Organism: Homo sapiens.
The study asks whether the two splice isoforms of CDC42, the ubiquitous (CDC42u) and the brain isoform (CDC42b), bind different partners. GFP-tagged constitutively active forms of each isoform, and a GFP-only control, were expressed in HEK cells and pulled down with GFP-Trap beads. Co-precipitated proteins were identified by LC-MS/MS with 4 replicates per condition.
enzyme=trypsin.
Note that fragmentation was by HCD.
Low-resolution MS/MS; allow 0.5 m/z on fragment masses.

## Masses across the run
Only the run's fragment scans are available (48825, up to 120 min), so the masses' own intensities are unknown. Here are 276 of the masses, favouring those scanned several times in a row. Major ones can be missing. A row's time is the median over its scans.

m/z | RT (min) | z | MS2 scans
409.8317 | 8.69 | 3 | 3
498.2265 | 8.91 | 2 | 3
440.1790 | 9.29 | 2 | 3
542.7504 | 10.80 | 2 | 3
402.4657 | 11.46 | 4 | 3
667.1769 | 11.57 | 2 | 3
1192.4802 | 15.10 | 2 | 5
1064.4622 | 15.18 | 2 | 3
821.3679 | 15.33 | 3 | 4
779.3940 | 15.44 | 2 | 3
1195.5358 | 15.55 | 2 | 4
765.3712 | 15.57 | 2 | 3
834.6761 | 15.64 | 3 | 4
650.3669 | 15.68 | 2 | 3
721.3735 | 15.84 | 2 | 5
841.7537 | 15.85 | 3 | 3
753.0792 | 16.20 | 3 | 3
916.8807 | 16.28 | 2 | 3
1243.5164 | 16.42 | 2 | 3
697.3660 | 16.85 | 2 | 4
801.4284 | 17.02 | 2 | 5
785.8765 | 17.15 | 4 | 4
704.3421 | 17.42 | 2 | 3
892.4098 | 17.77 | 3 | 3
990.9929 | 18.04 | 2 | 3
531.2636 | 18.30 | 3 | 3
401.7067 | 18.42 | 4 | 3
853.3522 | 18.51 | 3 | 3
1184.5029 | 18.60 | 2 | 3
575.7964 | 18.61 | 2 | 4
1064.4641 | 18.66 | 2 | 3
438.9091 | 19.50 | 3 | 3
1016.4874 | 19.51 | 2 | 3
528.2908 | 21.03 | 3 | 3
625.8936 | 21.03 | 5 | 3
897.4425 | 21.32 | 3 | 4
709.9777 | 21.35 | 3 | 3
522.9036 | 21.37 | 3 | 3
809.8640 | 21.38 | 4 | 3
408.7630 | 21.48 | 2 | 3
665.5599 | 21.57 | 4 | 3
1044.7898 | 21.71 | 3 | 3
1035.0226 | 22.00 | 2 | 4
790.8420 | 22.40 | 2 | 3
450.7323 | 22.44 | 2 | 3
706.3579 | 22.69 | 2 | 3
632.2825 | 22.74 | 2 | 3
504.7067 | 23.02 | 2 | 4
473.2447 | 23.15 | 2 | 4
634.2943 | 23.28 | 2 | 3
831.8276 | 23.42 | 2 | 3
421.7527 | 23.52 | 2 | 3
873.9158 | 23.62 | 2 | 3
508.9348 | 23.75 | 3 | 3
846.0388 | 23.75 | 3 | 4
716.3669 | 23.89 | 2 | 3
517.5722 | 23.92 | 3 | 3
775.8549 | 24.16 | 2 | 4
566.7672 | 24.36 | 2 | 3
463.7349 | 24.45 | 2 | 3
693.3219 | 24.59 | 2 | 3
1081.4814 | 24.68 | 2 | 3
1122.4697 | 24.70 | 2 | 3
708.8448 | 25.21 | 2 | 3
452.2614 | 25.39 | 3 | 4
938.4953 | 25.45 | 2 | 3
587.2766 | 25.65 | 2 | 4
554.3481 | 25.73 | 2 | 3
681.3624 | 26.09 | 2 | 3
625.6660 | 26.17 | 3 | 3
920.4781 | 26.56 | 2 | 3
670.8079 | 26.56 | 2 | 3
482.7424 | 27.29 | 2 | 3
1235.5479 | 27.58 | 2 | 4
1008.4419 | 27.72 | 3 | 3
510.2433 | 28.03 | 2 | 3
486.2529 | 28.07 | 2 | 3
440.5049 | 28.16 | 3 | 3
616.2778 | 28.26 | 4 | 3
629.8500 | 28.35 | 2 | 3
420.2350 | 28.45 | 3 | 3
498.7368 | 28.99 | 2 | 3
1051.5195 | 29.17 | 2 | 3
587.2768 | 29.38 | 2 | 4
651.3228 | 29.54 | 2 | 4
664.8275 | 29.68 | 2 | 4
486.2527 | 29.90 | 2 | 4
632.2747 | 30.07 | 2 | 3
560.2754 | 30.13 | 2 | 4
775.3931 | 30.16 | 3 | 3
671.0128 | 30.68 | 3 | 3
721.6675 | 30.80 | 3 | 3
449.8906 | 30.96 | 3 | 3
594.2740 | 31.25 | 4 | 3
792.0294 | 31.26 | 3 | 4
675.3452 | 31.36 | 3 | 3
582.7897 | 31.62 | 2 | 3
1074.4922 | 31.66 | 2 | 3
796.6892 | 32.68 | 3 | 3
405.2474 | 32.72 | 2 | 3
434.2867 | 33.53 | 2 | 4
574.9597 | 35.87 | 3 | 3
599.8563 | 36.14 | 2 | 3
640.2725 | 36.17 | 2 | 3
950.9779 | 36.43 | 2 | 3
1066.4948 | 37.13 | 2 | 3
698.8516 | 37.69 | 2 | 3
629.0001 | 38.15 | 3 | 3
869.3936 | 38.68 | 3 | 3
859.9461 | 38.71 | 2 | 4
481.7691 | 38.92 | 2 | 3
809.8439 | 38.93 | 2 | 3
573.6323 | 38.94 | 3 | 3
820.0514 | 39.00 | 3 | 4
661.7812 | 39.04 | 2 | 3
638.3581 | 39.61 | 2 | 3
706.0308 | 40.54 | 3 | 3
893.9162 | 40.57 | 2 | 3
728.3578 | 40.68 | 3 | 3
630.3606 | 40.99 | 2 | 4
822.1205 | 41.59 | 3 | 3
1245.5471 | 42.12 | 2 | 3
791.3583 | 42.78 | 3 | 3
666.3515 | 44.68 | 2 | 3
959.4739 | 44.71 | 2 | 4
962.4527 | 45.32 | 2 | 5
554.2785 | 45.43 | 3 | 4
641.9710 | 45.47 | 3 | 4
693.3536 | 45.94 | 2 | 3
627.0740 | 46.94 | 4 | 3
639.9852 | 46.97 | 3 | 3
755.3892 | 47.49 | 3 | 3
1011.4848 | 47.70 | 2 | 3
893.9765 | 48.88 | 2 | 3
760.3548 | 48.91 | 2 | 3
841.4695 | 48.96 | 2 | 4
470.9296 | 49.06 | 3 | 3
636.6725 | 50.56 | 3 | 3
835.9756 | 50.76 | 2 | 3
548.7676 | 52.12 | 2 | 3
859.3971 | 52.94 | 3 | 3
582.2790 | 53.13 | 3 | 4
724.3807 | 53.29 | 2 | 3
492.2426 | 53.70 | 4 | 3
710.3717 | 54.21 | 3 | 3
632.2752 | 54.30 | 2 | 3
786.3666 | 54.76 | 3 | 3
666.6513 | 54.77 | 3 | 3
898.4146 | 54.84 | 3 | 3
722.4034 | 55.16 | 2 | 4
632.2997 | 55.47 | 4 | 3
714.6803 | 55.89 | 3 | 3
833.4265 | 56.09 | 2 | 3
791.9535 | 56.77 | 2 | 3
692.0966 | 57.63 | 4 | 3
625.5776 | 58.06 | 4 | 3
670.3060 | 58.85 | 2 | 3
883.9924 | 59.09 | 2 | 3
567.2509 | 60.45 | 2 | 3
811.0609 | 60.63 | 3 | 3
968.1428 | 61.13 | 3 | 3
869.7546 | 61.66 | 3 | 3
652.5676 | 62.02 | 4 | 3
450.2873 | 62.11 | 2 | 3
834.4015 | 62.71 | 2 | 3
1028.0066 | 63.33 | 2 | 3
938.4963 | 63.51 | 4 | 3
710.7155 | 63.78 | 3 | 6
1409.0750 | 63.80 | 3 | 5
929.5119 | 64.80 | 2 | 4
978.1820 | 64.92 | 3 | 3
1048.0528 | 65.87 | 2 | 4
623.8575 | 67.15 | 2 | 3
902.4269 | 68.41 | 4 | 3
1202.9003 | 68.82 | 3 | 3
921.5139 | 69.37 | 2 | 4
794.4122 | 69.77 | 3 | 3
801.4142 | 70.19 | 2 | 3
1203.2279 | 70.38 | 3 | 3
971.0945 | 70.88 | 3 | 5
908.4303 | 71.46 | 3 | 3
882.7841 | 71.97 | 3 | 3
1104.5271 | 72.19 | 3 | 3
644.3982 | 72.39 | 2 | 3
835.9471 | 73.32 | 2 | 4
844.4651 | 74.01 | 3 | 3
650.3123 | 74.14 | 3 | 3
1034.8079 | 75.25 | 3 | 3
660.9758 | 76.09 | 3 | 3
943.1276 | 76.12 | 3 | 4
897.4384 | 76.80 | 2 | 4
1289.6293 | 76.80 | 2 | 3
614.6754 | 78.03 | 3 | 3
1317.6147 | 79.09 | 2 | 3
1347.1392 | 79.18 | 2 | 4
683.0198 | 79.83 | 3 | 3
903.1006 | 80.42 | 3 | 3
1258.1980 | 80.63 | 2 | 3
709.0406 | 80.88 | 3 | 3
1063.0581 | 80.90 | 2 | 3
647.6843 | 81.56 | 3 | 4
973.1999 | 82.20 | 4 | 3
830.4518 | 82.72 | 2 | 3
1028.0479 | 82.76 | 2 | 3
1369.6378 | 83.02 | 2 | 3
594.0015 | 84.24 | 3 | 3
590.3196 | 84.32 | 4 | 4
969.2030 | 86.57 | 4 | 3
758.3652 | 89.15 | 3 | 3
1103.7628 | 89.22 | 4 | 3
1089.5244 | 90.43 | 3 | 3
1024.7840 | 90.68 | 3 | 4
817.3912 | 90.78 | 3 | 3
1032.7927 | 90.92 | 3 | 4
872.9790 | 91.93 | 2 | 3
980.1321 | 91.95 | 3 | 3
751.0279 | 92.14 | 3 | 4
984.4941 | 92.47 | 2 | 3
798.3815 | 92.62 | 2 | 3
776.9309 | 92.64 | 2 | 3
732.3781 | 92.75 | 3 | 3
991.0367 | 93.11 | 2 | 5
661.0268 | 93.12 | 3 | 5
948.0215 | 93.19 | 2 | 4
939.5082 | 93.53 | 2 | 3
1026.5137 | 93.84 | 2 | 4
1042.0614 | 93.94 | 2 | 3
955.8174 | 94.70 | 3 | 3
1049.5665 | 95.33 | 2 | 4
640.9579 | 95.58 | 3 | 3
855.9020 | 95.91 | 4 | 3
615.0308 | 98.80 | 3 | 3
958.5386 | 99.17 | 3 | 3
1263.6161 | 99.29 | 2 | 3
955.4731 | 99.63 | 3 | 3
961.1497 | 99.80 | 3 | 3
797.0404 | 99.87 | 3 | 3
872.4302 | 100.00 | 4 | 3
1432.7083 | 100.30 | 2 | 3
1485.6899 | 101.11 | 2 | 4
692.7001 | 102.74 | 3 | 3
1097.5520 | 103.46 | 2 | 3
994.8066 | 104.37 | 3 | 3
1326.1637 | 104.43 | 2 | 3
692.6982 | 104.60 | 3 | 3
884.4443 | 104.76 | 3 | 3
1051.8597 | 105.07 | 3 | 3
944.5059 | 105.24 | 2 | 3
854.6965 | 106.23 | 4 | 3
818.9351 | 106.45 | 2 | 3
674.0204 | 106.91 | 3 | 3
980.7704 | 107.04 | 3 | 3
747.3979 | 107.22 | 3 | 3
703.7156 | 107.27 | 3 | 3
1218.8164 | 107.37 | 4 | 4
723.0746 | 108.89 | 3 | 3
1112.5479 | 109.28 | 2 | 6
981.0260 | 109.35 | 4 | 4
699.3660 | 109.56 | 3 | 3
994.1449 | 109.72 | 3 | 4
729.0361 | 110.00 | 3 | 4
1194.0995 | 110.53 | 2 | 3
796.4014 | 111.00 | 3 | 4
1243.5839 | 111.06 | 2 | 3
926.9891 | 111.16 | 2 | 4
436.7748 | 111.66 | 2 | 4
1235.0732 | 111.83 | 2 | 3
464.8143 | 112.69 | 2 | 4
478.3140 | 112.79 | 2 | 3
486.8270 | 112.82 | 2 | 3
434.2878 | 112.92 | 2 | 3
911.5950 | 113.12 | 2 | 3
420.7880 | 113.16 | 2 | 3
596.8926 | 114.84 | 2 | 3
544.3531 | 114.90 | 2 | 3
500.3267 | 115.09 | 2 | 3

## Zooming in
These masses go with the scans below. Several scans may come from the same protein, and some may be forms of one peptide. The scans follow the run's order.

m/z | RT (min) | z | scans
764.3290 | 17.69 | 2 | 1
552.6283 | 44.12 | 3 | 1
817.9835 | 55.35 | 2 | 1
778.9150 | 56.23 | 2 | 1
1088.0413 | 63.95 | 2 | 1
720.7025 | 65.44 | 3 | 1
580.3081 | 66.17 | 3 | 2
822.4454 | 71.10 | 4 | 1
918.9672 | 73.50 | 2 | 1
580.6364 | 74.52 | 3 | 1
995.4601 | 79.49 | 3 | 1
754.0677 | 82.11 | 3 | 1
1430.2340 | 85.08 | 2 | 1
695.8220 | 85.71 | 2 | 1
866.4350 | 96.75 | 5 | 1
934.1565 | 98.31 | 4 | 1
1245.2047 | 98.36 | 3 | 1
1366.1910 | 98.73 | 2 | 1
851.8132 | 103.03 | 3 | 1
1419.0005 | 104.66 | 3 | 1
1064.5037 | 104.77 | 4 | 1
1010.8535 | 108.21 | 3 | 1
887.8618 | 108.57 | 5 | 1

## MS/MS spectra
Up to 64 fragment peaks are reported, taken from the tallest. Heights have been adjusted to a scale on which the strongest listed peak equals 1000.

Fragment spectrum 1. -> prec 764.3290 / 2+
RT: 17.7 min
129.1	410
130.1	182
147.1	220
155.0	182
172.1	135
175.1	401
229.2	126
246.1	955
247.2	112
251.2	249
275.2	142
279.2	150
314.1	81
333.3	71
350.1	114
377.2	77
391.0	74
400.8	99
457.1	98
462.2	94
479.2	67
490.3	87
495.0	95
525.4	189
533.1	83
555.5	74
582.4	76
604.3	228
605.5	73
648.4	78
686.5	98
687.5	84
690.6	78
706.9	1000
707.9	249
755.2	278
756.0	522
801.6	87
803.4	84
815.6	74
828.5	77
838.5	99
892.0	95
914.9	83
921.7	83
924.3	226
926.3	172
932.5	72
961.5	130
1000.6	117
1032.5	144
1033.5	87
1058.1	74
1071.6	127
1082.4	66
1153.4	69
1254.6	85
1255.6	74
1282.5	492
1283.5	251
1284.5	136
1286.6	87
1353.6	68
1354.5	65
Fragment annotation: 175.1 = y(1) +R, 246.1 = y(2) +A, 604.3 = y(6), 525.4 = y(10)^2, 706.9 = y(13)^2 +YAE, 279.2 = b(2) +DY, 350.1 = b(3) +A, 479.2 = b(4) +E, 924.3 = b(8), 1082.4 = b(10) +AS, 1153.4 = b(11) +A, 1282.5 = b(12) +E, 1353.6 = b(13) +A, 229.2 = y(2)-NH3, 961.5 = y(9)-NH3, 1032.5 = y(10)-NH3, 251.2 = a(2), 1254.6 = a(12), 755.2 = parent-H2O^2, 1033.5 = y(10)-NH3+i, 1283.5 = b(12)+i, 1354.5 = b(13)+i
Sequence: DYAEACRDASAEAR, 90%
Protein: Mitochondrial import inner membrane translocase subunit Tim29 (TIMM29, Q9BSF4)

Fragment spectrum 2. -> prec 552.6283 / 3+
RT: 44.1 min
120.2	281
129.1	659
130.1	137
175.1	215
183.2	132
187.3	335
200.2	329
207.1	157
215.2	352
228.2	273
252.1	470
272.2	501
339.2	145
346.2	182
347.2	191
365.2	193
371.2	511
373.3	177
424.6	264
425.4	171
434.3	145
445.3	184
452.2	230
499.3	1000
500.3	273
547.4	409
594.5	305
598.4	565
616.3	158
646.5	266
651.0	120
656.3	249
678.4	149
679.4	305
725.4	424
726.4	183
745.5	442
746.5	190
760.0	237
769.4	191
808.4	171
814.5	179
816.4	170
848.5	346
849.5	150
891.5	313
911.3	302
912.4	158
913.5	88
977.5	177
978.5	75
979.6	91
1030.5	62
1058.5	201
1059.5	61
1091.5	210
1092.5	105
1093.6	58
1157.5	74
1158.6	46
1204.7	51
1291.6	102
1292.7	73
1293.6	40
Fragment annotation: 175.1 = y(1) +R, 272.2 = y(2) +P, 371.2 = y(3) +V, 499.3 = y(4) +K, 598.4 = y(5) +V, 745.5 = y(6) +F, 373.3 = y(6)^2, 848.5 = y(7) +C, 977.5 = y(8) +E, 1091.5 = y(9) +N, 1204.7 = y(10) +L, 1291.6 = y(11) +S, 646.5 = y(11)^2, 760.0 = y(13)^2 +NL, 252.1 = b(2) +HN, 365.2 = b(3) +L, 183.2 = b(3)^2, 452.2 = b(4) +S, 679.4 = b(6) +LN, 808.4 = b(7) +E, 911.3 = b(8) +C, 1058.5 = b(9) +F, 1157.5 = b(10) +V, 347.2 = b(3)-H2O, 434.3 = b(4)-H2O, 1030.5 = a(9), 120.2 = imm. F, 500.3 = y(4)+i, 746.5 = y(6)+i, 849.5 = y(7)+i, 912.4 = b(8)+i, 978.5 = y(8)+i, 1059.5 = b(9)+i, 1092.5 = y(9)+i, 1158.6 = b(10)+i, 1292.7 = y(11)+i
Sequence: HNLSLNECFVKVPR, 90%
Protein: Forkhead box protein C1 (FOXC1, Q12948) (or a close relative)

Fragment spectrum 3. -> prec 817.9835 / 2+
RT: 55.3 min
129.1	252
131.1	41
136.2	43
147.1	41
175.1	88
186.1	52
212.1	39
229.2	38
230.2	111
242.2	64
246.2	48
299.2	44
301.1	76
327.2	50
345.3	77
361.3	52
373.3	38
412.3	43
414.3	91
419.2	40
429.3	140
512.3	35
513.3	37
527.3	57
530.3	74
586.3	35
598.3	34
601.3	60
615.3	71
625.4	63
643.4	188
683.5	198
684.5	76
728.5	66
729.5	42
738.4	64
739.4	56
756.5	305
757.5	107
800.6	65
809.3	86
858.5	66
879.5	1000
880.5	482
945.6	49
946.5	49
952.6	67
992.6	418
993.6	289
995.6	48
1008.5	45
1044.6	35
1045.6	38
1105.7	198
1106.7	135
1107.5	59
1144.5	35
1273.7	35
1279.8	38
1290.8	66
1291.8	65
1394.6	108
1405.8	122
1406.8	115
Fragment annotation: 175.1 = y(1) +R, 373.3 = y(3) +VV, 586.3 = y(5) +NV, 683.5 = y(6) +P, 879.5 = y(8) +PV, 992.6 = y(9) +L, 1105.7 = y(10) +I, 1290.8 = y(12) +GQ, 1405.8 = y(13) +D, 230.2 = b(2) +TK, 345.3 = b(3) +D, 530.3 = b(5) +GQ, 643.4 = b(6) +I, 756.5 = b(7) +L, 952.6 = b(9) +PV, 1273.7 = y(12)-NH3, 212.1 = b(2)-H2O, 327.2 = b(3)-H2O, 512.3 = b(5)-H2O, 513.3 = b(5)-NH3, 625.4 = b(6)-H2O, 738.4 = b(7)-H2O, 615.3 = a(6), 728.5 = a(7), 809.3 = parent-H2O^2, 684.5 = y(6)+i, 757.5 = b(7)+i, 880.5 = y(8)+i, 993.6 = y(9)+i, 1106.7 = y(10)+i, 1291.8 = y(12)+i, 1406.8 = y(13)+i
Sequence: TKDGQILPVPNVVVR, 99%
Protein: Protein RCC2 (RCC2, Q9P258)

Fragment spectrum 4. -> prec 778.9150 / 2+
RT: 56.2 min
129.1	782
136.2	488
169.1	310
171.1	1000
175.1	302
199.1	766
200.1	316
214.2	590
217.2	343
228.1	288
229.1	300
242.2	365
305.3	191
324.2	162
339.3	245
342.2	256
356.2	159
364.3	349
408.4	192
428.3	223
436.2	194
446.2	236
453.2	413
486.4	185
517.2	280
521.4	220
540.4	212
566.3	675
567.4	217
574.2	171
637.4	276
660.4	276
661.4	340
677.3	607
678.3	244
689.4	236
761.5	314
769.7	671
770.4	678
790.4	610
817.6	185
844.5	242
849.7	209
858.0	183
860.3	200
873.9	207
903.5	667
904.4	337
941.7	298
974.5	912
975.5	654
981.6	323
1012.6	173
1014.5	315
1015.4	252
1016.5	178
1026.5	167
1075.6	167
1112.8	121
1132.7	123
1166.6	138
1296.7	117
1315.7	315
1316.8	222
Fragment annotation: 446.2 = y(4), 574.2 = y(5) +Q, 677.3 = y(6) +C, 790.4 = y(7) +L, 903.5 = y(8) +L, 974.5 = y(9) +A, 1315.7 = y(12) +NNL, 242.2 = b(2) +QL, 356.2 = b(3) +N, 129.1 = y(1)-H2O, 428.3 = y(4)-H2O, 339.3 = b(3)-NH3, 453.2 = b(4)-NH3, 566.3 = b(5)-NH3, 637.4 = b(6)-NH3, 214.2 = a(2), 769.7 = parent-H2O^2, 567.4 = b(5)-NH3+i, 678.3 = y(6)+i, 904.4 = y(8)+i, 975.5 = y(9)+i, 1316.8 = y(12)+i
Sequence: QLNNLALLCQNQGK, 90%
Protein: Kinesin light chain 1 (KLC1, Q07866) (or a close relative)

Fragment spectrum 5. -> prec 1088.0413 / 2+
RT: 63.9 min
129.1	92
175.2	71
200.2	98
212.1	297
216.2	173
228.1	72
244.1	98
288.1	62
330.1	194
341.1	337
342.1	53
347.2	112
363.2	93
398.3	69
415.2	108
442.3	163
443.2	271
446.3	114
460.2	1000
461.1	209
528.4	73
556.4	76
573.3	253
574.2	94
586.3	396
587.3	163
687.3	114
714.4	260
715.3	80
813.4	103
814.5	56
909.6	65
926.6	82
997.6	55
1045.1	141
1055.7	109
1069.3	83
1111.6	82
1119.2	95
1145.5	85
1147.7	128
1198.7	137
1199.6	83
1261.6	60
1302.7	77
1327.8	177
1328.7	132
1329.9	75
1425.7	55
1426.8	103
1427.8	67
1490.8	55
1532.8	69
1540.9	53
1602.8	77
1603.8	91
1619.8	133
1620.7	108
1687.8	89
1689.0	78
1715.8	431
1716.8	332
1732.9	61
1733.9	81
Fragment annotation: 363.2 = y(3) +NET, 460.2 = y(4) +P, 573.3 = y(5) +L, 1302.7 = y(11), 1532.8 = y(13) +TE, 1619.8 = y(14) +S, 1732.9 = y(15) +L, 216.2 = b(2) +SQ, 330.1 = b(3) +N, 443.2 = b(4) +I, 556.4 = b(5) +L, 1715.8 = b(15), 442.3 = y(4)-H2O, 415.2 = a(4), 528.4 = a(5), 1687.8 = a(15), 461.1 = y(4)+i, 574.2 = y(5)+i, 1620.7 = y(14)+i, 1716.8 = b(15)+i
Sequence: SQNILSTEEERTTLLPNET, 99%
Protein: MFS-type transporter SLC18B1 (SLC18B1, Q6NT16)

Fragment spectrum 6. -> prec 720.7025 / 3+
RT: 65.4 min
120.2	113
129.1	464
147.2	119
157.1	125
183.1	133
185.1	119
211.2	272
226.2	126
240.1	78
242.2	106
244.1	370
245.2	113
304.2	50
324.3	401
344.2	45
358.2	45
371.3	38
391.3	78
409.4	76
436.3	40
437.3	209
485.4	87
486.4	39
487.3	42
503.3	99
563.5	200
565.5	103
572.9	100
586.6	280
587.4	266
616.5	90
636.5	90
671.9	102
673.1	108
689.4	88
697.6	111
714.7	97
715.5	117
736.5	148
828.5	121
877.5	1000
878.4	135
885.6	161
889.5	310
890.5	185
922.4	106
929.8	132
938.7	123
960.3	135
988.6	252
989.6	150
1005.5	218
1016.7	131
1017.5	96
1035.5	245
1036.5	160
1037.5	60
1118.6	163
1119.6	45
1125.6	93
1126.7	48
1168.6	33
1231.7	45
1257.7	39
Fragment annotation: 147.2 = y(1) +K, 244.1 = y(2) +P, 391.3 = y(3) +F, 689.4 = y(6) +LAN, 889.5 = y(8) +AE, 988.6 = y(9) +V, 1125.6 = y(10) +H, 563.5 = y(10)^2, 938.7 = y(17)^2, 1016.7 = y(19)^2 +GV, 503.3 = b(5), 922.4 = b(9), 1035.5 = b(10) +I, 636.5 = b(12)^2 +HV, 671.9 = b(13)^2 +A, 736.5 = b(14)^2 +E, 828.5 = b(16)^2 +LA, 885.6 = b(17)^2 +N, 129.1 = y(1)-H2O, 226.2 = y(2)-H2O, 487.3 = y(4)-H2O, 371.3 = b(4)-NH3, 714.7 = parent-H2O^3, 120.2 = imm. F, 890.5 = y(8)+i, 989.6 = y(9)+i, 1036.5 = b(10)+i, 1126.7 = y(10)+i
Sequence: KGVCDQSFGIHVAELANFPK, 90%
Protein: DNA mismatch repair protein Msh2 (MSH2, P43246)

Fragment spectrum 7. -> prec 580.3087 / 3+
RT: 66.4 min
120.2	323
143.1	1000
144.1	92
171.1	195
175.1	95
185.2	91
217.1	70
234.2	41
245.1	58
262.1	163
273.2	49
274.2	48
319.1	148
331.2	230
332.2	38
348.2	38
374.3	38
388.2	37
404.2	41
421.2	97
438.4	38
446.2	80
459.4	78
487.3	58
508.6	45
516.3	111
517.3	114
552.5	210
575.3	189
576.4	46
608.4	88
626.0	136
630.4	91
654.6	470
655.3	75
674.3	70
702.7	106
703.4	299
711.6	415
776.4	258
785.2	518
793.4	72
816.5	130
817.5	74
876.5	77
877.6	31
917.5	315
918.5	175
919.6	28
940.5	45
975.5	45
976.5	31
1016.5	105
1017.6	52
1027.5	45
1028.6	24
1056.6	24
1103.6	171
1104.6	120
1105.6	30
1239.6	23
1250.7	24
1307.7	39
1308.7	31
Fragment annotation: 175.1 = y(1) +R, 331.2 = y(3) +GV, 446.2 = y(4) +D, 575.3 = y(5) +E, 703.4 = y(6) +K, 816.5 = y(7) +L, 917.5 = y(8) +T, 459.4 = y(8)^2, 1016.5 = y(9) +V, 1103.6 = y(10) +S, 552.5 = y(10)^2, 1250.7 = y(11) +F, 626.0 = y(11)^2, 1307.7 = y(12) +G, 654.6 = y(12)^2, 711.6 = y(13)^2 +N, 785.2 = y(14)^2 +F, 171.1 = b(2) +GI, 143.1 = a(2), 404.2 = a(4), 608.4 = a(6), 120.2 = imm. F, 576.4 = y(5)+i, 817.5 = y(7)+i, 918.5 = y(8)+i, 1017.6 = y(9)+i, 1104.6 = y(10)+i, 1308.7 = y(12)+i
Sequence: GIFNGFSVTLKEDGVR, 99%
Protein: Solute carrier family 25 member 3 (SLC25A3, Q00325)

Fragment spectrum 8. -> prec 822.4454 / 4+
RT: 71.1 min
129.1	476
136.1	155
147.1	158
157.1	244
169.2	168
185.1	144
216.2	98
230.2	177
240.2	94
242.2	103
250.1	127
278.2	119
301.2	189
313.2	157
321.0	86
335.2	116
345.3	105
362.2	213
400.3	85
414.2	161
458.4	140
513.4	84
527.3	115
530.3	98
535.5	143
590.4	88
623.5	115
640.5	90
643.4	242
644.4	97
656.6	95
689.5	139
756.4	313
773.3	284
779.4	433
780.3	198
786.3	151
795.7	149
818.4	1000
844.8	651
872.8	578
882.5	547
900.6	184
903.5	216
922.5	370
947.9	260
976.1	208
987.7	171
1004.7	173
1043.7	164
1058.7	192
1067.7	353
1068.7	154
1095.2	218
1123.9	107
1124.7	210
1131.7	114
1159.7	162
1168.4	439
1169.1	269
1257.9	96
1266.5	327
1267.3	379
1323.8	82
Against scan 3, this peptide measures about 1651.80 Da heavier. The peaks in common include that scan's b(2), b(5), b(6) and b(7).
Fragment annotation: 147.1 = y(1) +K, 362.2 = y(3) +SQ, 590.4 = y(5) +LD, 689.5 = y(6) +V, 903.5 = y(8) +TL, 1168.4 = y(22)^2, 779.4 = y(22)^3, 1266.5 = y(24)^2 +PV, 844.8 = y(24)^3, 882.5 = y(25)^3 +L, 230.2 = b(2) +TK, 530.3 = b(5) +DGQ, 643.4 = b(6) +I, 756.4 = b(7) +L, 795.7 = b(23)^3, 129.1 = y(1)-H2O, 644.4 = b(6)+i
Sequence: TKDGQILPVPNVVVRDVACGANHTLVLDSQK, 90%
Protein: Protein RCC2 (RCC2, Q9P258)

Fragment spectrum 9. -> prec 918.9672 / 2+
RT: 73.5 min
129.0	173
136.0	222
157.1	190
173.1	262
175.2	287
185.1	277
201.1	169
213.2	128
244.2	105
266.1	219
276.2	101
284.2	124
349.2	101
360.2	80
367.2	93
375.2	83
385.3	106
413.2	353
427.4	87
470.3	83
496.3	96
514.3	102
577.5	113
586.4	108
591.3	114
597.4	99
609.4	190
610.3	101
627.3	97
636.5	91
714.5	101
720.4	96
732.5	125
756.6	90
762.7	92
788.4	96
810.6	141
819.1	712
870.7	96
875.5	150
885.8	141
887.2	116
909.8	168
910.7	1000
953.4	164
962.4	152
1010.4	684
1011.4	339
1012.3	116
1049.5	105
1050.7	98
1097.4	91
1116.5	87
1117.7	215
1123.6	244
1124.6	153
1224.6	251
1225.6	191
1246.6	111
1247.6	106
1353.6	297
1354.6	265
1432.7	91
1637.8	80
Fragment annotation: 175.2 = y(1) +R, 375.2 = y(3) +LS, 788.4 = y(6) +WNL, 875.5 = y(7) +S, 1117.7 = y(9) +LE, 1246.6 = y(10) +E, 591.3 = b(5), 720.4 = b(6) +E, 962.4 = b(8) +LE, 1049.5 = b(9) +S, 157.1 = y(1)-H2O, 244.2 = y(2)-H2O, 470.3 = y(4)-H2O, 129.0 = a(1), 276.2 = a(2), 909.8 = parent-H2O^2, 1247.6 = y(10)+i
Sequence: RFSAEELESWNLLSR, 90%
Protein: Glycerol-3-phosphate acyltransferase 4 (GPAT4, Q86UL3)

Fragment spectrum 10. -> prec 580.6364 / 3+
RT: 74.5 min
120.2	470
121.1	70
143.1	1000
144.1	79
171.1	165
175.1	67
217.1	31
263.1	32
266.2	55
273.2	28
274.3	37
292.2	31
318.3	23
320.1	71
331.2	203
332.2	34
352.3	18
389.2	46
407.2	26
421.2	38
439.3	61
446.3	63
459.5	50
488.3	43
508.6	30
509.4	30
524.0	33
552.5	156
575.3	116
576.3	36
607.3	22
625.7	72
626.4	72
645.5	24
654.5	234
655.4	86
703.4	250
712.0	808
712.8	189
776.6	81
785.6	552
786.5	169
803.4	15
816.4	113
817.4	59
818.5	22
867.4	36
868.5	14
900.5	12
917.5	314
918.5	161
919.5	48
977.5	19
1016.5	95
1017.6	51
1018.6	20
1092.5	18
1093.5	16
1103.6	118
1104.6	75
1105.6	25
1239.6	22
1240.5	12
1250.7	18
Compared with scan 7, this peptide measures about 0.98 Da heavier. Shared peaks include that scan's y(8)^2, y(9), y(10), y(10)^2, y(11), y(12)^2, y(13)^2 and y(14)^2.
Fragment annotation: 175.1 = y(1) +R, 274.3 = y(2) +V, 331.2 = y(3) +G, 446.3 = y(4) +D, 575.3 = y(5) +E, 703.4 = y(6) +K, 816.4 = y(7) +L, 917.5 = y(8) +T, 459.5 = y(8)^2, 1016.5 = y(9) +V, 1103.6 = y(10) +S, 552.5 = y(10)^2, 1250.7 = y(11) +F, 654.5 = y(12)^2 +G, 712.0 = y(13)^2 +N(+0.98), 785.6 = y(14)^2 +F, 171.1 = b(2) +GI, 318.3 = b(3) +F, 645.5 = y(12)-H2O^2, 776.6 = y(14)-H2O^2, 143.1 = a(2), 120.2 = imm. F, 576.3 = y(5)+i, 817.4 = y(7)+i, 918.5 = y(8)+i, 1017.6 = y(9)+i, 1104.6 = y(10)+i
Sequence: GIFN(+0.98)GFSVTLKEDGVR, 90%
Protein: Solute carrier family 25 member 3 (SLC25A3, Q00325)

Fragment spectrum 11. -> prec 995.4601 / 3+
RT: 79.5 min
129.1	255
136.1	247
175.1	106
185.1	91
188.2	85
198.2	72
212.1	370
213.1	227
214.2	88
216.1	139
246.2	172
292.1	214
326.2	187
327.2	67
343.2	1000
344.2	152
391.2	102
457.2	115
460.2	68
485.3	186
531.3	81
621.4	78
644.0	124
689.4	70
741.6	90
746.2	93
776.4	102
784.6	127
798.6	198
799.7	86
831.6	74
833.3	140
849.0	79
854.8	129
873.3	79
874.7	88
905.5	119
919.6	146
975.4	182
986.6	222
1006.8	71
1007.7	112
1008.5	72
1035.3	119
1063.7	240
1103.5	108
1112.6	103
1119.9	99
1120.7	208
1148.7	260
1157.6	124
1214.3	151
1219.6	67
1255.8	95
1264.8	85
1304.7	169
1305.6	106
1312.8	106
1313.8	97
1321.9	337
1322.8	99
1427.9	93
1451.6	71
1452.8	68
Fragment annotation: 246.2 = y(2) +NL, 343.2 = y(3) +P, 457.2 = y(4) +N, 689.4 = y(6) +MT, 746.2 = y(7) +G, 216.1 = b(2) +KS, 460.2 = b(4) +ED, 833.3 = b(7) +EED, 975.4 = b(9) +AA, 1103.5 = b(10) +K, 798.6 = b(14)^2, 854.8 = b(15)^2 +I, 919.6 = b(16)^2 +E, 1035.3 = b(18)^2 +CQ, 1063.7 = b(19)^2 +G, 1119.9 = b(20)^2 +I, 1148.7 = b(21)^2 +G, 1214.3 = b(22)^2 +M, 1264.8 = b(23)^2 +T, 1321.9 = b(24)^2 +N, 326.2 = y(3)-NH3, 198.2 = b(2)-H2O, 1255.8 = b(23)-H2O^2, 1312.8 = b(24)-H2O^2, 188.2 = a(2), 136.1 = imm. Y
Sequence: KSEDEEDAAKDTYIIECQGIGMTNPNL, 90%
Protein: RNA 3'-terminal phosphate cyclase (RTCA, O00442)

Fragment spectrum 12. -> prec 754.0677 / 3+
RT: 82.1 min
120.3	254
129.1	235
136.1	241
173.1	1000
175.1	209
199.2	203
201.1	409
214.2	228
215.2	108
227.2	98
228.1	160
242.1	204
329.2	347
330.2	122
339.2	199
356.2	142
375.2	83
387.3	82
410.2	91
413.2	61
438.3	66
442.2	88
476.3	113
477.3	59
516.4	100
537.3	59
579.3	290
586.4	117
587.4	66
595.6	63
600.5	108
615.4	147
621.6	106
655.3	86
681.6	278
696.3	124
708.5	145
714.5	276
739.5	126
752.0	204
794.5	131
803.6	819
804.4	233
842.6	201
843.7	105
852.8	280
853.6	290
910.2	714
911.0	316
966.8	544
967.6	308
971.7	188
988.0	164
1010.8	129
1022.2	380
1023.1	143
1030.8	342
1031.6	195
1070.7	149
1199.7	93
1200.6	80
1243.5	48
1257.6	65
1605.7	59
Fragment annotation: 175.1 = y(1) +R, 387.3 = y(3) +IV, 516.4 = y(4) +E, 615.4 = y(5) +V, 714.5 = y(6) +V, 842.6 = y(7) +K, 971.7 = y(8) +E, 1070.7 = y(9) +V, 1199.7 = y(10) +E, 600.5 = y(10)^2, 708.5 = y(12)^2 +SE, 752.0 = y(13)^2 +S, 1605.7 = y(14) +C, 803.6 = y(14)^2, 852.8 = y(15)^2 +V, 910.2 = y(16)^2 +N, 966.8 = y(17)^2 +L, 1030.8 = y(18)^2 +Q, 201.1 = b(2) +TV, 329.2 = b(3) +Q, 442.2 = b(4) +L, 655.3 = b(6) +NV, 595.6 = b(11)^2, 794.5 = y(14)-H2O^2, 173.1 = a(2), 843.7 = y(7)+i, 1200.6 = y(10)+i
Sequence: TVQLNVCSSEEVEKVVEIVR, 90%
Protein: D-beta-hydroxybutyrate dehydrogenase, mitochondrial (BDH1, Q02338)

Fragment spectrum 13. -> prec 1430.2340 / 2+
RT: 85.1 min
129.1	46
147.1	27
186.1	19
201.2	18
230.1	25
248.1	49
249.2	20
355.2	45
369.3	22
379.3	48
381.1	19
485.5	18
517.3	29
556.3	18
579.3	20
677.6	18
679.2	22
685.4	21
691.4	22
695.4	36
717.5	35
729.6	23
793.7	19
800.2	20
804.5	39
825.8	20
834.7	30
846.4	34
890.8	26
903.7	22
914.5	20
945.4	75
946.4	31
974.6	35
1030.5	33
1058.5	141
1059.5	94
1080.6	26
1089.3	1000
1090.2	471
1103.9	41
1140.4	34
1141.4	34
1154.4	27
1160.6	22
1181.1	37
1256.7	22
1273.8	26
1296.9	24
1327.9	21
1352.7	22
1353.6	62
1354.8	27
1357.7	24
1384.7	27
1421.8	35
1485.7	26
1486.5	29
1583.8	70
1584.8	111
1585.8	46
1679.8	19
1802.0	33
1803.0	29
Fragment annotation: 147.1 = y(1) +K, 517.3 = y(5), 717.5 = y(7) +SL, 804.5 = y(8) +S, 903.7 = y(9) +V, 974.6 = y(10) +A, 1802.0 = y(17), 186.1 = b(2) +KG, 846.4 = b(8), 945.4 = b(9) +V, 1058.5 = b(10) +L, 129.1 = y(1)-H2O, 556.3 = b(5)-H2O, 1030.5 = a(10), 1256.7 = a(12), 946.4 = b(9)+i, 1059.5 = b(10)+i, 1803.0 = y(17)+i
Sequence: KGEQMNSAVLPEMENQVAVSSLSAVIK, 90%
Protein: DNA mismatch repair protein Msh2 (MSH2, P43246)

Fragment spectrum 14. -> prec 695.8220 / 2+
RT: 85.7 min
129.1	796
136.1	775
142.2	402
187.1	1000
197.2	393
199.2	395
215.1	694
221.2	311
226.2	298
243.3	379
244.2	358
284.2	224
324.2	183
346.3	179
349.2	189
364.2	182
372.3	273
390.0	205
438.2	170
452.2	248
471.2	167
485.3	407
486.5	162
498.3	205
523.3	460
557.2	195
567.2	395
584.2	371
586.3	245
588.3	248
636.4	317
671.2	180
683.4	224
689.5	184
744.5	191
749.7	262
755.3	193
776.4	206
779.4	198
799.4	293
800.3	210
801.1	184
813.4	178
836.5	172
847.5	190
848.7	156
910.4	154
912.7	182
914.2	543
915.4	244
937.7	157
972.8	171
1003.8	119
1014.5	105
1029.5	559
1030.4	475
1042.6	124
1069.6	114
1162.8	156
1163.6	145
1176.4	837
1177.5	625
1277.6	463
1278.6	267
Fragment annotation: 349.2 = y(3) +CVK, 452.2 = y(4) +C, 523.3 = y(5) +A, 636.4 = y(6) +I, 799.4 = y(7) +Y, 914.2 = y(8) +D, 1029.5 = y(9) +D, 1176.4 = y(10) +F, 1277.6 = y(11) +T, 215.1 = b(2) +IT, 755.3 = b(6), 1042.6 = b(9) +IAC, 129.1 = y(1)-H2O, 197.2 = b(2)-H2O, 187.1 = a(2), 1014.5 = a(9), 136.1 = imm. Y, 915.4 = y(8)+i, 1177.5 = y(10)+i, 1278.6 = y(11)+i
Sequence: ITFDDYIACCVK, 90%
Protein: Sorcin (SRI, P30626)

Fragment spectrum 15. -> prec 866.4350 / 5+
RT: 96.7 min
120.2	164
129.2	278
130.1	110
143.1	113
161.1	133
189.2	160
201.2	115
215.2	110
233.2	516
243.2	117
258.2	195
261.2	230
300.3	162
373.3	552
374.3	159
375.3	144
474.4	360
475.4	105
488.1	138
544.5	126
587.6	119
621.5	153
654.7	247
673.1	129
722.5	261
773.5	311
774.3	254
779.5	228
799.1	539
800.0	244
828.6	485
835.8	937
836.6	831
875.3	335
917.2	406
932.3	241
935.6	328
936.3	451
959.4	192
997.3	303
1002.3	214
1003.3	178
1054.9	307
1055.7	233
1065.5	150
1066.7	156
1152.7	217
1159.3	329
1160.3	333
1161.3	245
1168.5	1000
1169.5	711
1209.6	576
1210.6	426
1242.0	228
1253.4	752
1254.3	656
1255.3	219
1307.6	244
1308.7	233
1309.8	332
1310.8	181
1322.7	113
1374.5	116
Fragment annotation: 373.3 = y(3) +PEK, 474.4 = y(4) +T, 621.5 = y(5) +F, 722.5 = y(6) +T, 1065.5 = y(9) +TEI, 1152.7 = y(10) +S, 1209.6 = y(11) +G, 1322.7 = y(12) +I, 189.2 = b(2) +ST, 488.1 = b(9)^2, 544.5 = b(10)^2 +L, 673.1 = b(13)^2 +SGL, 1253.4 = b(23)^2, 835.8 = b(23)^3, 1309.8 = b(24)^2 +L, 1374.5 = b(25)^2 +E, 935.6 = b(26)^3 +G, 959.4 = b(27)^3 +A, 1002.3 = b(28)^3 +E, 129.2 = y(1)-H2O, 161.1 = a(2), 258.2 = a(3) or y(2)-H2O, 120.2 = imm. F, 374.3 = y(3)+i, 475.4 = y(4)+i, 1210.6 = y(11)+i
Sequence: STPGLRPQHLSGLEMIRDLCDGQLEGAEIGSTEITFTPEK selected as M+2, 90%
Protein: RNA 3'-terminal phosphate cyclase (RTCA, O00442)

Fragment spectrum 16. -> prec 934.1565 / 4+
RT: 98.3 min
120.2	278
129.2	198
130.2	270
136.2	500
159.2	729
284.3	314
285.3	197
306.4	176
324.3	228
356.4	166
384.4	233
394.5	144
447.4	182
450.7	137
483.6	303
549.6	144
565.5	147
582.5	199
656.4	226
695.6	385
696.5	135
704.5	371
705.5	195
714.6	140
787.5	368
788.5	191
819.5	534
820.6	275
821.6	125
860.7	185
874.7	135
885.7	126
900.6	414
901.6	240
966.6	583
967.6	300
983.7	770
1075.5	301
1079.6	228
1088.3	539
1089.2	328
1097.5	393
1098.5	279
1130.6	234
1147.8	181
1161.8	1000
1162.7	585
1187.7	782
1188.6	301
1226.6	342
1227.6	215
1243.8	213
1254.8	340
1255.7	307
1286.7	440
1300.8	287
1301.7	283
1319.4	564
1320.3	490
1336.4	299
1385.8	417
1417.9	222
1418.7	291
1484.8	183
Fragment annotation: 284.3 = y(2) +HK, 447.4 = y(3) +Y, 704.5 = y(6) +GSL, 819.5 = y(7) +D, 966.6 = y(8) +F, 1097.5 = y(9) +M, 549.6 = y(9)^2, 1226.6 = y(10) +E, 1300.8 = y(20)^2, 1336.4 = y(21)^2 +A, 1417.9 = y(22)^2 +Y, 324.3 = b(3) +SVH, 656.4 = b(6) +GFQ, 787.5 = b(7) +M, 394.5 = b(7)^2, 900.6 = b(8) +L, 450.7 = b(8)^2, 1088.3 = b(18)^2, 1161.8 = b(19)^2 +F, 1254.8 = b(20)^2 +W, 1319.4 = b(21)^2 +E, 129.2 = y(1)-H2O, 130.2 = y(1)-NH3, 120.2 = imm. F, 136.2 = imm. Y, 159.2 = imm. W, 705.5 = y(6)+i, 788.5 = b(7)+i, 820.6 = y(7)+i, 901.6 = b(8)+i, 967.6 = y(8)+i, 1098.5 = y(9)+i, 1227.6 = y(10)+i
Sequence: SVHGFQMLYADCYMNREEFWEMFDGSLYHK, 90%
Protein: Delta(24)-sterol reductase (DHCR24, Q15392)

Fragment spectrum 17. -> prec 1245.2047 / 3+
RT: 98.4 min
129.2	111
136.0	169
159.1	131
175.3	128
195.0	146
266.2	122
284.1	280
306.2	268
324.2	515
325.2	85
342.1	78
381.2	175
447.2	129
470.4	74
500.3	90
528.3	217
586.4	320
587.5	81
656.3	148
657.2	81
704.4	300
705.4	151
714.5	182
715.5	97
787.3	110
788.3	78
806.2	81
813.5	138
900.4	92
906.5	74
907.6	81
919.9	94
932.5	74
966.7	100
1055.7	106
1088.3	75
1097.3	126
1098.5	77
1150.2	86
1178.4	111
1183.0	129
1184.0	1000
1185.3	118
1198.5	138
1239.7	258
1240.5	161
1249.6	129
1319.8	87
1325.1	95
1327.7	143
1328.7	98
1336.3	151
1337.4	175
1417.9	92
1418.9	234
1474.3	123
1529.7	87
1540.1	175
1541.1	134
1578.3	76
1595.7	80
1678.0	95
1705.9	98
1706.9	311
Same neutral mass as scan 16, in a different charge state and at about the same time. Shared peaks include scan 16's b(7), b(8), b(18)^2, y(2), y(3), y(6), y(21)^2 and y(22)^2.
Fragment annotation: 284.1 = y(2) +HK, 447.2 = y(3) +Y, 704.4 = y(6) +GSL, 1336.3 = y(21)^2, 1417.9 = y(22)^2 +Y, 1474.3 = y(23)^2 +L, 1540.1 = y(24)^2 +M, 1705.9 = y(27)^2 +GFQ, 381.2 = b(4), 528.3 = b(5) +F, 656.3 = b(6) +Q, 787.3 = b(7) +M, 900.4 = b(8) +L, 1249.6 = b(11) +YAD, 1088.3 = b(18)^2, 129.2 = y(1)-H2O, 266.2 = y(2)-H2O, 1595.7 = y(25)-NH3^2, 306.2 = b(3)-H2O, 500.3 = a(5), 324.2 = b(3) or y(5)^2, 136.0 = imm. Y, 159.1 = imm. W, 657.2 = b(6)+i, 705.4 = y(6)+i
Sequence: SVHGFQMLYADCYMNREEFWEMFDGSLYHK, 90%
Protein: Delta(24)-sterol reductase (DHCR24, Q15392)

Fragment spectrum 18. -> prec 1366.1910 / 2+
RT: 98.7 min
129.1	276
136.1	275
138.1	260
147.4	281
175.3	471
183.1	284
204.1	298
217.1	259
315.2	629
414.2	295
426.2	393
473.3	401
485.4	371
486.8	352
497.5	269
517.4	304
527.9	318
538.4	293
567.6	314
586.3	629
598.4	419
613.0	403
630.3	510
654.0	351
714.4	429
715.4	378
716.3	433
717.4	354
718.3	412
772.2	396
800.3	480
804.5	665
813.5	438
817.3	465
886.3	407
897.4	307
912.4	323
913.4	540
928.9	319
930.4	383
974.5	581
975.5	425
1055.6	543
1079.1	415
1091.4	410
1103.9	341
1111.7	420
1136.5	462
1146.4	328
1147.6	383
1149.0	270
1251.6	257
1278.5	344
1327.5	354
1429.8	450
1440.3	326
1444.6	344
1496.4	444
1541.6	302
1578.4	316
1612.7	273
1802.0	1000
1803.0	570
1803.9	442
Against scan 13, the neutral mass is about 128.09 Da lighter. Recurring here: scan 13's y(1), y(5), y(8), y(10) and y(17). Shifted by that mass: scan 13's b(8) to 718.3 (b(7) here), b(9) to 817.3 (b(8) here), b(10) to 930.4 (b(9) here).
Fragment annotation: 147.4 = y(1) +K, 517.4 = y(5), 630.3 = y(6) +L, 804.5 = y(8) +SS, 974.5 = y(10) +AV, 1444.6 = y(14), 1802.0 = y(17) +PEM, 315.2 = b(3) +GEQ, 718.3 = b(7), 817.3 = b(8) +V, 930.4 = b(9) +L, 129.1 = y(1)-H2O, 800.3 = b(8)-NH3, 912.4 = b(9)-H2O, 913.4 = b(9)-NH3, 975.5 = y(10)+i, 1803.0 = y(17)+i
Sequence: GEQMNSAVLPEMENQVAVSSLSAVIK, 90%
Protein: DNA mismatch repair protein Msh2 (MSH2, P43246)

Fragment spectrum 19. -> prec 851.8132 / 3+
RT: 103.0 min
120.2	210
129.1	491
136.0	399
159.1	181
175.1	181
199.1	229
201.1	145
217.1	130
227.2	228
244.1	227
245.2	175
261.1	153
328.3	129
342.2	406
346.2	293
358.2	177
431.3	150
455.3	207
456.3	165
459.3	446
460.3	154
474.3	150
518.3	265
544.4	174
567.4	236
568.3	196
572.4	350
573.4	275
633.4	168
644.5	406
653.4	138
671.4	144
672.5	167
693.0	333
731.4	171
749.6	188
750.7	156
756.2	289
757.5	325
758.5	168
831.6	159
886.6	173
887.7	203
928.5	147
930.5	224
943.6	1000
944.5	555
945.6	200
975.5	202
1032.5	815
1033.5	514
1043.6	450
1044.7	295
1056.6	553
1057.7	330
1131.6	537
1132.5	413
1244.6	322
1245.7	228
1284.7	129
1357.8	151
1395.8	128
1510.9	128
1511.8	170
Fragment annotation: 175.1 = y(1) +R, 474.3 = y(4) +SIV, 573.4 = y(5) +V, 644.5 = y(6) +A, 757.5 = y(7) +I, 886.6 = y(8) +E, 943.6 = y(9) +G, 1056.6 = y(10) +L, 1284.7 = y(12) +DI, 1510.9 = y(14) +PE, 756.2 = y(14)^2, 928.5 = y(17)^2 +MTI, 930.5 = b(8), 1043.6 = b(9) +I, 693.0 = b(12)^2 +PED, 749.6 = b(13)^2 +I, 1395.8 = y(13)-H2O, 567.4 = b(5)-NH3, 758.5 = y(7)+i, 944.5 = y(9)+i, 1044.7 = b(9)+i, 1057.7 = y(10)+i
Sequence: KVLDKNMTIPEDILGEIAVSIVR, 99%
Protein: Dual specificity mitogen-activated protein kinase kinase 3 (MAP2K3, P46734)

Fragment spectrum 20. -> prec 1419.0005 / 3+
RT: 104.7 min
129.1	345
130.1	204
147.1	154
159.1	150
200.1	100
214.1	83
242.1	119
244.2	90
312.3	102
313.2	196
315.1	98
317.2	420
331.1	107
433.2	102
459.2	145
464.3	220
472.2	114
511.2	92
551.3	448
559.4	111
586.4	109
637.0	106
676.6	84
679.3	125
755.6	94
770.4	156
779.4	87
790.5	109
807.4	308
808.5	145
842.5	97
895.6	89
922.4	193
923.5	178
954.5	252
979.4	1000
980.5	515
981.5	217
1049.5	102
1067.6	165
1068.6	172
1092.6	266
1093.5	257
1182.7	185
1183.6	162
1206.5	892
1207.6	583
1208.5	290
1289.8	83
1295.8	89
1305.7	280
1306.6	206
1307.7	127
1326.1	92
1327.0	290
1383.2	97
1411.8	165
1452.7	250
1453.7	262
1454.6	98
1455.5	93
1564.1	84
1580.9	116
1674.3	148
Fragment annotation: 147.1 = y(1) +K, 317.2 = y(3) +GI, 464.3 = y(4) +F, 551.3 = y(5) +S, 679.3 = y(6) +Q, 807.4 = y(7) +Q, 922.4 = y(8) +D, 979.4 = y(9) +G, 1092.6 = y(10) +L, 1206.5 = y(11) +N, 1305.7 = y(12) +V, 1452.7 = y(13) +F, 1580.9 = y(14) +Q, 331.1 = b(4), 459.2 = b(5) +K, 770.4 = b(8) +PDV, 954.5 = b(10) +AL, 1067.6 = b(11) +L, 1182.7 = b(12) +D, 1411.8 = b(14) +TQ, 129.1 = y(1)-H2O, 313.2 = b(4)-H2O, 1049.5 = b(11)-H2O, 242.1 = b(3)-H2O or y(2)-H2O, 808.5 = y(7)+i, 980.5 = y(9)+i, 1183.6 = b(12)+i, 1207.6 = y(11)+i, 1306.6 = y(12)+i, 1453.7 = y(13)+i
Sequence: TASAKPDVALLDTQDVENMSDDDGWQFVNLGDQQSFGIK, 99%
Protein: Ran-binding protein 6 (RANBP6, O60518)

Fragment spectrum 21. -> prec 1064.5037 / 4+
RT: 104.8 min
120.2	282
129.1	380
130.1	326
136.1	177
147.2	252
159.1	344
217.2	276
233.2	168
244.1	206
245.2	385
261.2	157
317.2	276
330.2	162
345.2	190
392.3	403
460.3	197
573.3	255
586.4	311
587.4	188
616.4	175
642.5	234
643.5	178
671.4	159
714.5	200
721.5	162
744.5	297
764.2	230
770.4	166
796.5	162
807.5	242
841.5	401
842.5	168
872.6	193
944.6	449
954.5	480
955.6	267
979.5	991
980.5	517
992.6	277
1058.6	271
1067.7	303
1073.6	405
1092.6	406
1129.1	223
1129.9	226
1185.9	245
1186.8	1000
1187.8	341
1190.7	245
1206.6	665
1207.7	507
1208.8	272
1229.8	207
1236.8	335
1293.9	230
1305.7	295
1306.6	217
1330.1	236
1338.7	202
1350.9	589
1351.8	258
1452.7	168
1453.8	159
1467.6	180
The same neutral mass as scan 20, in a different charge state and at about the same time. Shared peaks include scan 20's y(1), y(3), y(7), y(9), y(10), y(11), y(12) and y(13).
Fragment annotation: 147.2 = y(1) +K, 317.2 = y(3) +GI, 807.5 = y(7), 979.5 = y(9) +GD, 1092.6 = y(10) +L, 1206.6 = y(11) +N, 1305.7 = y(12) +V, 1452.7 = y(13) +F, 671.4 = b(7), 770.4 = b(8) +V, 841.5 = b(9) +A, 954.5 = b(10) +L, 1067.7 = b(11) +L, 642.5 = b(13)^2 +DT, 764.2 = b(15)^2 +QD, 129.1 = y(1)-H2O, 120.2 = imm. F, 159.1 = imm. W, 842.5 = b(9)+i, 955.6 = b(10)+i, 980.5 = y(9)+i, 1207.7 = y(11)+i, 1306.6 = y(12)+i, 1453.8 = y(13)+i
Sequence: TASAKPDVALLDTQDVENMSDDDGWQFVNLGDQQSFGIK, 90%
Protein: Ran-binding protein 6 (RANBP6, O60518)

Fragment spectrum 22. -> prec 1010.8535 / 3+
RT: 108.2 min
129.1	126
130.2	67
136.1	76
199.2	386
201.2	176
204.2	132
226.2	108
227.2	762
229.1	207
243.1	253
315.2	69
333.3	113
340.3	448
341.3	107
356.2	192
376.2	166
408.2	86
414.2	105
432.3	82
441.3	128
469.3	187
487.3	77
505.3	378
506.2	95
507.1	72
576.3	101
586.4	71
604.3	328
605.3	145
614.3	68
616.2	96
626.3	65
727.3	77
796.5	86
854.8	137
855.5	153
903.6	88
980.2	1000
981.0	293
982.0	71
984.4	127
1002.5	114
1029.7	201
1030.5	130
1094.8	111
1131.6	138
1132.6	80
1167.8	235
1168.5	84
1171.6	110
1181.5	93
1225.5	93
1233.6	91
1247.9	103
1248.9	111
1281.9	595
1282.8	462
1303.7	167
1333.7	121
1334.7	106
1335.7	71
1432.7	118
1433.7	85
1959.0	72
Fragment annotation: 204.2 = y(2) +GK, 333.3 = y(3) +E, 432.3 = y(4) +V, 903.6 = y(8), 1002.5 = y(9) +V, 1131.6 = y(10) +E, 1333.7 = y(12) +CV, 1432.7 = y(13) +V, 1959.0 = y(18), 980.2 = y(18)^2, 1029.7 = y(19)^2 +V, 1167.8 = y(21)^2 +FE, 1281.9 = y(23)^2 +PM, 854.8 = y(23)^3, 227.2 = b(2) +LL, 340.3 = b(3) +L, 469.3 = b(4) +E, 487.3 = b(8)^2, 129.1 = y(1)-H2O, 315.2 = y(3)-H2O, 414.2 = y(4)-H2O, 199.2 = a(2), 441.3 = a(4), 1132.6 = y(10)+i, 1334.7 = y(12)+i, 1433.7 = y(13)+i
Sequence: LLLEPMFEVPNSDIVCVEVDKEVVEGK, 90%
Protein: ATP-dependent clpX-like chaperone, mitochondrial (CLPX, O76031)

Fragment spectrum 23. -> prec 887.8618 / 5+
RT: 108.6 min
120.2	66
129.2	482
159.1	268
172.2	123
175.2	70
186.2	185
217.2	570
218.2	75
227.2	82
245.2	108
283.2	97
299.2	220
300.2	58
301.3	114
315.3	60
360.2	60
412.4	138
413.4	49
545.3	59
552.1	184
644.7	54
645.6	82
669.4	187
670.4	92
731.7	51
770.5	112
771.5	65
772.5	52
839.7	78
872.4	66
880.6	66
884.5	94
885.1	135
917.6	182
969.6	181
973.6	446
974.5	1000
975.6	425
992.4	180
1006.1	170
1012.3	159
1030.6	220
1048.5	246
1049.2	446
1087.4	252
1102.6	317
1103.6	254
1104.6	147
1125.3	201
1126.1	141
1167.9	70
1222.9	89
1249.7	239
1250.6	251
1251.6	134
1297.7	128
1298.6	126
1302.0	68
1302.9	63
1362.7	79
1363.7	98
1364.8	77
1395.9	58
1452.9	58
Fragment annotation: -
Sequence: unidentified

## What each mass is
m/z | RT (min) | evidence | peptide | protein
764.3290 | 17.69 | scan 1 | DYAEACRDASAEAR | TIMM29
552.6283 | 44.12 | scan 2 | HNLSLNECFVKVPR | FOXC1 (or a close relative)
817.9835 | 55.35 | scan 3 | TKDGQILPVPNVVVR | RCC2
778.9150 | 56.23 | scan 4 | QLNNLALLCQNQGK | KLC1 (or a close relative)
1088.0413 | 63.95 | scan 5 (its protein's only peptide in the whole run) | SQNILSTEEERTTLLPNET | SLC18B1 (rests on one peptide)
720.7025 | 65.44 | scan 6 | KGVCDQSFGIHVAELANFPK | MSH2
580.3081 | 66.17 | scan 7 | GIFNGFSVTLKEDGVR | SLC25A3
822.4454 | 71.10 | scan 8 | TKDGQILPVPNVVVRDVACGANHTLVLDSQK | RCC2
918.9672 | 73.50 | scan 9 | RFSAEELESWNLLSR | GPAT4
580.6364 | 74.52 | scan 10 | GIFN(+0.98)GFSVTLKEDGVR | SLC25A3
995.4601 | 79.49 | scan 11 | KSEDEEDAAKDTYIIECQGIGMTNPNL | RTCA
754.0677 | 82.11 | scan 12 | TVQLNVCSSEEVEKVVEIVR | BDH1
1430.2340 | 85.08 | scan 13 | KGEQMNSAVLPEMENQVAVSSLSAVIK | MSH2
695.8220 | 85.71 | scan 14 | ITFDDYIACCVK | SRI
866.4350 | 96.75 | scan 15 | STPGLRPQHLSGLEMIRDLCDGQLEGAEIGSTEITFTPEK selected as M+2 | RTCA
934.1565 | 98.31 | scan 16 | SVHGFQMLYADCYMNREEFWEMFDGSLYHK | DHCR24
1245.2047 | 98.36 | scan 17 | SVHGFQMLYADCYMNREEFWEMFDGSLYHK | DHCR24
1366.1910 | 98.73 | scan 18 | GEQMNSAVLPEMENQVAVSSLSAVIK | MSH2
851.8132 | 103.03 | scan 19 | KVLDKNMTIPEDILGEIAVSIVR | MAP2K3
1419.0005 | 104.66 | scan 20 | TASAKPDVALLDTQDVENMSDDDGWQFVNLGDQQSFGIK | RANBP6
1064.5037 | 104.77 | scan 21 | TASAKPDVALLDTQDVENMSDDDGWQFVNLGDQQSFGIK | RANBP6
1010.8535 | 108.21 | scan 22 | LLLEPMFEVPNSDIVCVEVDKEVVEGK | CLPX
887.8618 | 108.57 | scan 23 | unassigned | -

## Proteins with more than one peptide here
- Scans 3 and 8: 2 peptides of Protein RCC2 (RCC2, Q9P258). These scans cover residues 319-349 of its 522 residues.
- Scans 6, 13 and 18: 3 peptides of DNA mismatch repair protein Msh2 (MSH2, P43246). These scans cover residues 249-275 and 819-838 of its 934 residues.
- Scans 11 and 15: 2 peptides of RNA 3'-terminal phosphate cyclase (RTCA, O00442). These scans cover residues 44-83 and 340-366 of its 366 residues.